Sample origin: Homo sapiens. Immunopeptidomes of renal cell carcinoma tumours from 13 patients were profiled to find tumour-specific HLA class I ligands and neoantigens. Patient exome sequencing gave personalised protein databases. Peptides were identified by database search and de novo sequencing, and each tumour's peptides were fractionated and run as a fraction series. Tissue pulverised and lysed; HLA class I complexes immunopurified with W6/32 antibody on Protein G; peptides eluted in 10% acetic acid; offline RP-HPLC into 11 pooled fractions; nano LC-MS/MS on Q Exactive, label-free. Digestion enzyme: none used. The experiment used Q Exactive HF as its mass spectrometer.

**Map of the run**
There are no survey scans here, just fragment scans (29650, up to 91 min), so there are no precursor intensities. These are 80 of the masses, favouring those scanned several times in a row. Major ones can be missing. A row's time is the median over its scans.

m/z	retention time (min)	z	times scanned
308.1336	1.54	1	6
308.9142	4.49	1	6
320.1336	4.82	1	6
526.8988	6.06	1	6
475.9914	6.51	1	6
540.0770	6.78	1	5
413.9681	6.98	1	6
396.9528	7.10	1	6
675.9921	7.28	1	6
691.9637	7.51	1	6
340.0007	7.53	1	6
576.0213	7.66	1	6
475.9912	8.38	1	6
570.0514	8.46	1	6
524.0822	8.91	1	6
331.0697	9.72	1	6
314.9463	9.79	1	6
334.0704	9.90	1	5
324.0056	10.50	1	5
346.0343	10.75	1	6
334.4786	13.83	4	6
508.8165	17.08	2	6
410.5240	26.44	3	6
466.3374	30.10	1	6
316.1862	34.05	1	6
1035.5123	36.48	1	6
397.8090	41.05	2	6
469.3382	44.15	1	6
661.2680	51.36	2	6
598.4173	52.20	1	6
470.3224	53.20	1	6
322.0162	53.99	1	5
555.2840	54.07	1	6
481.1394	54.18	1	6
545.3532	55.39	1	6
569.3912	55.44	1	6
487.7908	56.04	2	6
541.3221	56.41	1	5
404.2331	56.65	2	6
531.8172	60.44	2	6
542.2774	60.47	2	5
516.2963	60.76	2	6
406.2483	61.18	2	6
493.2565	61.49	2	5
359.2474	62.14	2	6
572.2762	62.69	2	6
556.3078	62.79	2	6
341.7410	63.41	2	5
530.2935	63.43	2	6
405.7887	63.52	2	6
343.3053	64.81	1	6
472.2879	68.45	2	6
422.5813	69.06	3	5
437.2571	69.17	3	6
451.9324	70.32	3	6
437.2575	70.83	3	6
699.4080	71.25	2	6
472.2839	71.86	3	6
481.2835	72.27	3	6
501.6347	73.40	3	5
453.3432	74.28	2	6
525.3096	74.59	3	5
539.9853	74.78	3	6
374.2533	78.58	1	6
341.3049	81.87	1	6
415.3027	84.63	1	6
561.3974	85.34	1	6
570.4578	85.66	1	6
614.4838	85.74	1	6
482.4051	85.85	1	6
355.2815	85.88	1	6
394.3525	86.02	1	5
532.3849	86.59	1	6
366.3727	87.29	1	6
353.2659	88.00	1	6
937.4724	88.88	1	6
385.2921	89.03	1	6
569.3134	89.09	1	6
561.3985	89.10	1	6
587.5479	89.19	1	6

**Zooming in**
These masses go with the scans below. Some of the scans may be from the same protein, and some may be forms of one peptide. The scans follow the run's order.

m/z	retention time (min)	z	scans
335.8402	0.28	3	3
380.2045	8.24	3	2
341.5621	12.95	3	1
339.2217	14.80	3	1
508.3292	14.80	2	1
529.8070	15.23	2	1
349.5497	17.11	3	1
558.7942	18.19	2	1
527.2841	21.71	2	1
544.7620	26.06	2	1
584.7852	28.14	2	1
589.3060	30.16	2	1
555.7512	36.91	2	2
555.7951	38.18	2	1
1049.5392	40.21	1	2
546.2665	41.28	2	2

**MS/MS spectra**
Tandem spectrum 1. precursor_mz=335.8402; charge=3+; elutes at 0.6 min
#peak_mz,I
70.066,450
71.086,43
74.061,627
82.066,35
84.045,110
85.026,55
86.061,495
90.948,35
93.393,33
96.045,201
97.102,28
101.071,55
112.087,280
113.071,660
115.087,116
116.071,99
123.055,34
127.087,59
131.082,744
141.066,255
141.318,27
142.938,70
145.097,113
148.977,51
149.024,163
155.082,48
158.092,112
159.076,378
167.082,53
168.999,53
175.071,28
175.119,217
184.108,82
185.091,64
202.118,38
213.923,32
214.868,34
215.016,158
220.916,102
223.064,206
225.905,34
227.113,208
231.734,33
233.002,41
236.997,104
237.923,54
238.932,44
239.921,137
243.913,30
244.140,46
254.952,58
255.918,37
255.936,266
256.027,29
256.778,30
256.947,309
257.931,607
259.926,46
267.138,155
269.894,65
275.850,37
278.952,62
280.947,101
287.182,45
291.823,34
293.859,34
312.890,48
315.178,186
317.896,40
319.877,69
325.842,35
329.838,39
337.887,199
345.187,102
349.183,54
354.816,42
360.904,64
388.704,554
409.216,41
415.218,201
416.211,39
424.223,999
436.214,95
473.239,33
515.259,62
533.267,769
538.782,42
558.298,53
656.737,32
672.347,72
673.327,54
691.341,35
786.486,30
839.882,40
Peptide call: GTASRPSSSR
Probability: 99%
Not ruled out: -
Assignments:
immonium P	70.066
immonium T	74.061
immonium R-NH3	112.087
a2	131.082
b2-H2O	141.066
y1-NH3	158.092
b2	159.076
PS-H2O internal	167.082
SS internal	175.071
y1	175.119
PS internal	185.091
a3	202.118
y2-H2O	244.140
y5²⁺	267.138
ASR internal	315.178
parent-H2O³⁺	329.838
y6²⁺	345.187
y3	349.183
y7²⁺	388.704
y8-H2O²⁺	415.218
y8²⁺	424.223
y4	436.214
y5-H2O	515.259
y5	533.267
y6-NH3	672.347

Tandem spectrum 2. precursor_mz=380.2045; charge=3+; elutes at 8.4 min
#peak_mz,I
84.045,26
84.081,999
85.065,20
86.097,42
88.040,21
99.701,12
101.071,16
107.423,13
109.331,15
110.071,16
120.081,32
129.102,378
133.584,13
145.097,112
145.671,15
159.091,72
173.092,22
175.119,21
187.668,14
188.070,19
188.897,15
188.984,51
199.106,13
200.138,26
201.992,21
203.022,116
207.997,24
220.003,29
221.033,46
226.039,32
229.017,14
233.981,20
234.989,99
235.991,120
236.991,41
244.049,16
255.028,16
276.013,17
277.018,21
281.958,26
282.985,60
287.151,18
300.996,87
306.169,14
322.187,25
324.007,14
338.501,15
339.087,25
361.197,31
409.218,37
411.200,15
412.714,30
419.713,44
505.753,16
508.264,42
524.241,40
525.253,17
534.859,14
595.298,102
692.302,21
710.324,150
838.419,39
Peptide call: KTAKDSFRW
Probability: 99%
Not ruled out: -
Assignments:
immonium K-NH3	84.081
immonium D	88.040
immonium F	120.081
immonium W	159.091
y2	361.197
y6-NH3²⁺	411.200
y6²⁺	419.713
y8²⁺	505.753
y3	508.264
y4	595.298
y5	710.324
y6	838.419

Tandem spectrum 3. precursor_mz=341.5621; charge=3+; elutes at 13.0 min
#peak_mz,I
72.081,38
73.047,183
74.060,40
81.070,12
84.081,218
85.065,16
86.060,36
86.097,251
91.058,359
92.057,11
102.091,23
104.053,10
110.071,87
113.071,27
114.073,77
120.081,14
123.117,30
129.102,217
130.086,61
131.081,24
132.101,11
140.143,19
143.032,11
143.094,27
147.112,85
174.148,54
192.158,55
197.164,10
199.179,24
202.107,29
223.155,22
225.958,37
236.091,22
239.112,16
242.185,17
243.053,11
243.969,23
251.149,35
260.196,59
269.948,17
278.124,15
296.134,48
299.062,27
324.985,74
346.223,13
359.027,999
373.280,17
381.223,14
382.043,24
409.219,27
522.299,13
Peptide call: GTHLLKILK
Probability: 99%
Not ruled out: -
Assignments:
y1²⁺	74.060
immonium K-NH3	84.081
immonium L/I	86.097
immonium H	110.071
y1-H2O	129.102
y1-NH3	130.086
a2	131.081
y1	147.112
y2-H2O	242.185
y2	260.196
b3-H2O	278.124
b3	296.134
y3	373.280
a4	381.223
b4	409.219
b5	522.299

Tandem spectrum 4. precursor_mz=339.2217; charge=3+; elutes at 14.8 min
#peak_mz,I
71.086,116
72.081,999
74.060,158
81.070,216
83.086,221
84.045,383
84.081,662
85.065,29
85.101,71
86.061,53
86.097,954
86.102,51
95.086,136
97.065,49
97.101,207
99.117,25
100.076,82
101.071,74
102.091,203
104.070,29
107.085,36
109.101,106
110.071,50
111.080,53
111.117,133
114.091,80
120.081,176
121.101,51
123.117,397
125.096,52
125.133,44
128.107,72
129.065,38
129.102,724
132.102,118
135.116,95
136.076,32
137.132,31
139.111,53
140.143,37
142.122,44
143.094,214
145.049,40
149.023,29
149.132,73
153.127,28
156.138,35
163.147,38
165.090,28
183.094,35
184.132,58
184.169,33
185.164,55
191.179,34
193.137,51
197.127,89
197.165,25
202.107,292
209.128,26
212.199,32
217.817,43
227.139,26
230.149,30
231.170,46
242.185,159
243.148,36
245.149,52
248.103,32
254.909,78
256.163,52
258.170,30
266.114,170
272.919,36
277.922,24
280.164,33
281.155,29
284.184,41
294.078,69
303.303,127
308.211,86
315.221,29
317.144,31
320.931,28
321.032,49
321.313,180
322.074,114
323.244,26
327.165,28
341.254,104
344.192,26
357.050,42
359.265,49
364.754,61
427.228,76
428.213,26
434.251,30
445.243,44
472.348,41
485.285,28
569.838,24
Peptide call: KTNTVLKVL
Probability: 99%
Not ruled out: -
Assignments:
immonium V	72.081
immonium T	74.060
immonium K-NH3	84.081
immonium L/I	86.097
y1-H2O	114.091
y1	132.102
b2	230.149
y2	231.170
TNT internal	317.144
b3-NH3	327.165
y3-H2O	341.254
b3	344.192
y3	359.265
b4-H2O	427.228
b4-NH3	428.213
b4	445.243
y4	472.348

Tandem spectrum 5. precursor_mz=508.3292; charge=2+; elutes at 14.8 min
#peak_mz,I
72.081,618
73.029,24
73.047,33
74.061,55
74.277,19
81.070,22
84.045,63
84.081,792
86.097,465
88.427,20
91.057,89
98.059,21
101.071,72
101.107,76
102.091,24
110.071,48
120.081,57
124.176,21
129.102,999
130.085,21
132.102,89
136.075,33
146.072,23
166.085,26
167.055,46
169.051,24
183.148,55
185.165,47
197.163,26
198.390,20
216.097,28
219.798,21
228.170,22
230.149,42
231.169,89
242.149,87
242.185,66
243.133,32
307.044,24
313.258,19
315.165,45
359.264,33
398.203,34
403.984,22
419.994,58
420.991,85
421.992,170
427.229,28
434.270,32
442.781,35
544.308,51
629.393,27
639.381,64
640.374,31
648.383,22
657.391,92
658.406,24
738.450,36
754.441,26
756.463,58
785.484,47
Same neutral mass as scan 4, at another charge and at about the same time. The peaks in common include that scan's b2, y1, y2 and y3.
Peptide call: KTNTVLKVL
Probability: 95%
Not ruled out: KKTEGLVKL, probability 5%
Assignments under the best match:
immonium V	72.081
immonium T	74.061
immonium K-NH3	84.081
immonium L/I	86.097
a1	101.107
y1	132.102
b2	230.149
y2	231.169
NTV internal	315.165
y3	359.264
b4-H2O	427.229
b8-NH3²⁺	434.270
b8²⁺	442.781
b5	544.308
a6	629.393
b6-H2O	639.381
b6	657.391
b7	785.484

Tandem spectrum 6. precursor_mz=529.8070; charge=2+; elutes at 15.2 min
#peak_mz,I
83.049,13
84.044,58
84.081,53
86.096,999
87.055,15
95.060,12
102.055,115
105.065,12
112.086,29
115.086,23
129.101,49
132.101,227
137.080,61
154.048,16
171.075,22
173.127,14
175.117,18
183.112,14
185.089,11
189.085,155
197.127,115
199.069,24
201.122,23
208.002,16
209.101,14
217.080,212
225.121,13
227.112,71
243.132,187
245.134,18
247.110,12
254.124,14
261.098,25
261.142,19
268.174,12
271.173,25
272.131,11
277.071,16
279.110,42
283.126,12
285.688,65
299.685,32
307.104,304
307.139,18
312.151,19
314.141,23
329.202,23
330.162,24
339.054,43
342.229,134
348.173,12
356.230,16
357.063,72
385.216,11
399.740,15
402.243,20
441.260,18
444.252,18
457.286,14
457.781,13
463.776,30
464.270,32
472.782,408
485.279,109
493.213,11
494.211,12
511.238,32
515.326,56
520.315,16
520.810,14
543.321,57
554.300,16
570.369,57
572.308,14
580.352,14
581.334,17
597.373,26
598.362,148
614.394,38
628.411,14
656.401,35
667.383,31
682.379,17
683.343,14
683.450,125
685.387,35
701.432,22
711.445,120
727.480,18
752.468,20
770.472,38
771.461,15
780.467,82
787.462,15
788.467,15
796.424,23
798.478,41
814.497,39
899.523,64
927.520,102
Peptide call: no confident match

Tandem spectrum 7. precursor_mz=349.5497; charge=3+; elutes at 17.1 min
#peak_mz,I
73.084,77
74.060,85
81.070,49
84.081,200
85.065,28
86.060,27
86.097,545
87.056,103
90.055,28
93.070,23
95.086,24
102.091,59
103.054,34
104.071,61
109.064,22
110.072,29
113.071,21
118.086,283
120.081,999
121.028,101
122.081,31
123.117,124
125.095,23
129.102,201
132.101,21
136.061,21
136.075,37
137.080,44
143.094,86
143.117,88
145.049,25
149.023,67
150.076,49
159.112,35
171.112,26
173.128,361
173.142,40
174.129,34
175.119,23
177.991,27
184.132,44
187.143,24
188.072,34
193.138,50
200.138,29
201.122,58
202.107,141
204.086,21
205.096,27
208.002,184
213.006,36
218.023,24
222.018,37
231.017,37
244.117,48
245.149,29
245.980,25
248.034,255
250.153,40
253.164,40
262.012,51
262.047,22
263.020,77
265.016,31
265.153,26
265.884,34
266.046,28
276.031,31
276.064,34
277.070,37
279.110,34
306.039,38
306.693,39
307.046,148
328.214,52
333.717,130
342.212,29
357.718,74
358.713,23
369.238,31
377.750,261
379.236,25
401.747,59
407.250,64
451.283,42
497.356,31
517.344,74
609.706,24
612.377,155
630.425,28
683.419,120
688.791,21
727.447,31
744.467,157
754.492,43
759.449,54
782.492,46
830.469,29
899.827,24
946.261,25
Peptide call: IRKVDAVFV
Probability: 80%
Not ruled out: -
Assignments:
immonium K-NH3	84.081
immonium L/I	86.097
y1	118.086
immonium F	120.081
b2-NH3	253.164
y2	265.153
b5²⁺	306.693
b6²⁺	342.212
b4	497.356
b5	612.377
b6	683.419
a7	754.492
y7-H2O	759.449
b7	782.492

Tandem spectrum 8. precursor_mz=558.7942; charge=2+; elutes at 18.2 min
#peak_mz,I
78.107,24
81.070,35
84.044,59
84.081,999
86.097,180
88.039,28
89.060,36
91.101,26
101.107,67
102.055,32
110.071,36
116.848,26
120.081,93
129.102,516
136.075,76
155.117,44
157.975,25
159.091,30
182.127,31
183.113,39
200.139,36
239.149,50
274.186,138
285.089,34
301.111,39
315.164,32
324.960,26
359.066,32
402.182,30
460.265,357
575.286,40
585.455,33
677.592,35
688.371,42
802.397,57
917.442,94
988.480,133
Peptide call: KANDLDVRW
Probability: 99%
Not ruled out: -
Assignments:
immonium K-NH3	84.081
immonium L/I	86.097
immonium D	88.039
a1	101.107
immonium W	159.091
b2-H2O	182.127
b2-NH3	183.113
b2	200.139
AND internal	301.111
y3	460.265
y4	575.286
y5	688.371
y7	917.442
y8	988.480

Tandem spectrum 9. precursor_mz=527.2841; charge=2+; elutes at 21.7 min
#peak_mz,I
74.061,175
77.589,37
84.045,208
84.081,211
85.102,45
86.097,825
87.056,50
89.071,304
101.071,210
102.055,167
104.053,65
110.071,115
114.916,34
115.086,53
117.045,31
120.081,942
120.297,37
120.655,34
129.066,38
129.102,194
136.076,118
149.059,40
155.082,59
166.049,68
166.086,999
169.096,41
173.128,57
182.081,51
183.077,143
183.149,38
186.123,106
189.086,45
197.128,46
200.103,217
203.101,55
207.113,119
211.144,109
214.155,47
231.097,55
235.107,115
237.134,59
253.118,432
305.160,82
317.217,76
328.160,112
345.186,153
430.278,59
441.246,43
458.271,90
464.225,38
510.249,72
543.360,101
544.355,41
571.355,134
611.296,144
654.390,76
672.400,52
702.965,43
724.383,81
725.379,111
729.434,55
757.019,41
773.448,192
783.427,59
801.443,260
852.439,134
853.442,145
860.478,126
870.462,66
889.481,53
Peptide call: TSRIITESF
Probability: 99%
Not ruled out: -
Assignments:
a1	74.061
immonium E-H2O	84.045
immonium L/I	86.097
immonium E	102.055
immonium F	120.081
y1	166.086
b2	189.086
TE-CO internal	203.101
TE internal	231.097
y2-H2O	235.107
y2	253.118
b3-NH3	328.160
b3	345.186
a4	430.278
b4-NH3	441.246
b4	458.271
a5	543.360
b5	571.355
b6-H2O	654.390
b6	672.400
a7	773.448
b7-H2O	783.427
b7	801.443
b8-H2O	870.462

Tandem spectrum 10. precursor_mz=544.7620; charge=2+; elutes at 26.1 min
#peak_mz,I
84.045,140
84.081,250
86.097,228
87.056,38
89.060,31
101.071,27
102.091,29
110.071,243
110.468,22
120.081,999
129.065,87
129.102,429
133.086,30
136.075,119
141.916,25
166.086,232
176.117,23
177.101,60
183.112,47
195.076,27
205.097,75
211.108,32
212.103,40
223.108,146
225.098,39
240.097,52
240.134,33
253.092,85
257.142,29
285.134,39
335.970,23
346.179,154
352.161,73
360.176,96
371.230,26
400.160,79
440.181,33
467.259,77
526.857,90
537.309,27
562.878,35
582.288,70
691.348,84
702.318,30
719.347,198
Peptide call: [-17.0265]-QQKVDHFGF
Probability: 99%
Not ruled out: -
Assignments:
a1	84.045
immonium K-NH3	84.081
immonium Q	101.071
immonium H	110.071
immonium F	120.081
y1	166.086
y2-H2O	205.097
a2	212.103
y2	223.108
DH-CO internal	225.098
b2	240.097
DH internal	253.092
HF-CO internal	257.142
HF internal	285.134
y6-H2O²⁺	352.161
b6²⁺	360.176
DHF internal	400.160
b4	467.259
b5	582.288
a6	691.348
b6-NH3	702.318
b6	719.347

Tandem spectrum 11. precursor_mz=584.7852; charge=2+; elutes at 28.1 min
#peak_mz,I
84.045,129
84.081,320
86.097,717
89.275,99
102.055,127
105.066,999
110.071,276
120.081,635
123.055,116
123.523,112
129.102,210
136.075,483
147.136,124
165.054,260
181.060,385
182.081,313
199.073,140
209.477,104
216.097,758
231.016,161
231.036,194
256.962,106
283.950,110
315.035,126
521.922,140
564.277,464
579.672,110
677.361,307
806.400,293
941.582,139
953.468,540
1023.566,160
Peptide call: SQFELPREY
Probability: 99%
Not ruled out: -
Assignments:
immonium E-H2O	84.045
immonium L/I	86.097
immonium E	102.055
immonium F	120.081
immonium Y	136.075
y1	182.081
b2-NH3	199.073
b2	216.097
y4	564.277
y5	677.361
y6	806.400
y7	953.468

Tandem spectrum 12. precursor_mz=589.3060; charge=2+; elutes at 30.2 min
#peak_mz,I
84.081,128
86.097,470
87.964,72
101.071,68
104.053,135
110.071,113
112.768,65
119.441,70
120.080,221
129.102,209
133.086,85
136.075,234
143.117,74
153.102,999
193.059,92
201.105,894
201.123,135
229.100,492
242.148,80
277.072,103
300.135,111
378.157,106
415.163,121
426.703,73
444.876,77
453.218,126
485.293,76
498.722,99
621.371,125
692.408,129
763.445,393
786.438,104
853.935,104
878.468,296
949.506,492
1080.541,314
Peptide call: PMADAAGIIRY
Probability: 99%
Not ruled out: -
Assignments:
immonium L/I	86.097
immonium M	104.053
immonium Y	136.075
a2	201.105
b2	229.100
AGI internal	242.148
b3	300.135
b4	415.163
y5	621.371
y6	692.408
y7	763.445
y8	878.468
y9	949.506
y10	1080.541

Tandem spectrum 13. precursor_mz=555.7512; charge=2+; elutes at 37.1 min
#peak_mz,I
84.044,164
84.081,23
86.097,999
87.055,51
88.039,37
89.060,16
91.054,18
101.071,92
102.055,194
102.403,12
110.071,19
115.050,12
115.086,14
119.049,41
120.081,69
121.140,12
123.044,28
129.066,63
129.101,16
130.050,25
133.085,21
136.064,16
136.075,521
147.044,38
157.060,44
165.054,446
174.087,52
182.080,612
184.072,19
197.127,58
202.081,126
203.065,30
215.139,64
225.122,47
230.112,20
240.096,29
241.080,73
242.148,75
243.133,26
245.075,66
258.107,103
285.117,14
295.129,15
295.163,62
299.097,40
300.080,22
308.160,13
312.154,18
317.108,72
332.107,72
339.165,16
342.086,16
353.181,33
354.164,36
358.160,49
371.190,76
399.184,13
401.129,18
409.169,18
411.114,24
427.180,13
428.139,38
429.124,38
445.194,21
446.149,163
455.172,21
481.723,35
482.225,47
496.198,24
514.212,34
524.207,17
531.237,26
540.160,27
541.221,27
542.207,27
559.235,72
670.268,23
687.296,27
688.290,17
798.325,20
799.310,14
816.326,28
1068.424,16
Peptide call: NSDELQELY
Probability: 99%
Not ruled out: -
Assignments:
immonium E-H2O	84.044
immonium L/I	86.097
a1	87.055
immonium D	88.039
immonium Q	101.071
immonium E	102.055
immonium Y	136.075
a2	174.087
y1	182.080
b2-H2O	184.072
b2	202.081
SD internal	203.065
EL-CO internal	215.139
EL-H2O internal	225.122
QE-CO internal	230.112
QE-H2O internal	240.096
LQ internal	242.148
EL internal	243.133
DE internal	245.075
QE internal	258.107
y2	295.163
b3-H2O	299.097
b3-NH3	300.080
b3	317.108
SDE internal	332.107
ELQ-H2O internal	353.181
DEL internal	358.160
ELQ internal	371.190
b4-H2O	428.139
b4-NH3	429.124
SDEL internal	445.194
b4	446.149
a5	531.237
b5-H2O	541.221
b5-NH3	542.207
b5	559.235
b6-NH3	670.268
b6	687.296
b7-H2O	798.325
b7-NH3	799.310
b7	816.326

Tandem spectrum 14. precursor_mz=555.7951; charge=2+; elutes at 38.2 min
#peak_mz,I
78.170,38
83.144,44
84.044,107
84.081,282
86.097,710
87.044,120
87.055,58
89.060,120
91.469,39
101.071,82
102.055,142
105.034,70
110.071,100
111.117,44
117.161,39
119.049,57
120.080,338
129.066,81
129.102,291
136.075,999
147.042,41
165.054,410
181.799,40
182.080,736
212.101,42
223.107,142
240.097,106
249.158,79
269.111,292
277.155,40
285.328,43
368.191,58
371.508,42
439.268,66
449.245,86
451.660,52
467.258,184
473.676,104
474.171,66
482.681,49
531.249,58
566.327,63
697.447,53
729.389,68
Peptide call: [-17.0265]-QQKVVYLSY
Probability: 99%
Not ruled out: -
Assignments:
a1	84.044
immonium K-NH3	84.081
immonium L/I	86.097
immonium Q	101.071
immonium Y	136.075
y1	182.080
a2	212.101
b2	240.097
YL-CO internal	249.158
y2	269.111
YL internal	277.155
b3	368.191
b4-H2O	449.245
b4	467.258
b5	566.327
b6	729.389

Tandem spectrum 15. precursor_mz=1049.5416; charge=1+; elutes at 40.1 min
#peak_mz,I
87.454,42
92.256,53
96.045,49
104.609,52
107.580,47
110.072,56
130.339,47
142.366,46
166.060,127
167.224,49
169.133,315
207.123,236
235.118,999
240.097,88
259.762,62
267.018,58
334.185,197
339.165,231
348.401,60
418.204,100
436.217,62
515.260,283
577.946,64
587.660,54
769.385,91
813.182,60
Peptide call: [-17.0265]-QQVPVPHVY
Probability: 99%
Not ruled out: -
Assignments:
immonium H	110.072
b2	240.097
VPH internal	334.185
b3	339.165
y3	418.204
b4	436.217
y4	515.260

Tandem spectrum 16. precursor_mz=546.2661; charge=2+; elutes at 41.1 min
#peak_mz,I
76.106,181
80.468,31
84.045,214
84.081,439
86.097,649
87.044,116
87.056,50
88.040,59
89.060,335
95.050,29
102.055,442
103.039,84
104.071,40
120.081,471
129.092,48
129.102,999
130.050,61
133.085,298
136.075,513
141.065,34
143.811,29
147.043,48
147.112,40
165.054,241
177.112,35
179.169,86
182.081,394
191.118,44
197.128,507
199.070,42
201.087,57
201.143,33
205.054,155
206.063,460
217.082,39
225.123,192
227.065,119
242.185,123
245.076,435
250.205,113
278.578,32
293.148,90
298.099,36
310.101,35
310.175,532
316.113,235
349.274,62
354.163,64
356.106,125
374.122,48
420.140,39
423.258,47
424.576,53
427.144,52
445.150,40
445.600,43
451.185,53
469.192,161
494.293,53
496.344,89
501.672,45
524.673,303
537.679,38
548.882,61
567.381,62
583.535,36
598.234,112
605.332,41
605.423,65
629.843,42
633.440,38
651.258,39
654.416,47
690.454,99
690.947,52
Peptide call: [-17.0265]-QLEDEALKY
Probability: 99%
Not ruled out: -
Assignments:
a1	84.045
immonium K-NH3	84.081
immonium L/I	86.097
immonium D	88.040
immonium E	102.055
immonium Y	136.075
y1	182.081
a2	197.128
b2	225.123
y2-NH3	293.148
y2	310.175
DEA internal	316.113
b3	354.163
y3	423.258
b4-H2O	451.185
b4	469.192
y4	494.293
b5	598.234
y5-H2O	605.332
b6-H2O	651.258

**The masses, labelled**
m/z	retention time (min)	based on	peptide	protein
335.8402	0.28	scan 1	GTASRPSSSR	VIM
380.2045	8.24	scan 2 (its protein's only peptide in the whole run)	KTAKDSFRW	CLEC18A (or a close relative) (rests on one peptide)
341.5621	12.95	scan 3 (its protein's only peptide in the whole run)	GTHLLKILK	SUPT6H (rests on one peptide)
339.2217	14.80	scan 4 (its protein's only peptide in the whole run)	KTNTVLKVL	SORL1 (rests on one peptide)
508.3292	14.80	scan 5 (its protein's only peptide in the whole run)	KTNTVLKVL	SORL1 (rests on one peptide)
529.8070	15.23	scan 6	unlabelled	-
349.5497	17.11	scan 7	IRKVDAVFV (uncertain)	PDXK, if the peptide is right
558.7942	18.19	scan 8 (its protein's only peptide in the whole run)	KANDLDVRW	TFEB (rests on one peptide)
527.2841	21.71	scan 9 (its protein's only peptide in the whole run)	TSRIITESF	VCAN (rests on one peptide)
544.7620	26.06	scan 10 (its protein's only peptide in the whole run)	[-17.0265]-QQKVDHFGF	PRCP (rests on one peptide)
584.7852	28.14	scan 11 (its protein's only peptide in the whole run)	SQFELPREY	GNPTAB (rests on one peptide)
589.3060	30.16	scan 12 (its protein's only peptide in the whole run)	PMADAAGIIRY	ITGAX (rests on one peptide)
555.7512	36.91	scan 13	NSDELQELY	PDXK
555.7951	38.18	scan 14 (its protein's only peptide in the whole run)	[-17.0265]-QQKVVYLSY	CD68 (rests on one peptide)
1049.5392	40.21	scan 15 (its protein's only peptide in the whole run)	[-17.0265]-QQVPVPHVY	RFX1 (rests on one peptide)
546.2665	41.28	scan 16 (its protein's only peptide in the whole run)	[-17.0265]-QLEDEALKY	FBXL20 (rests on one peptide)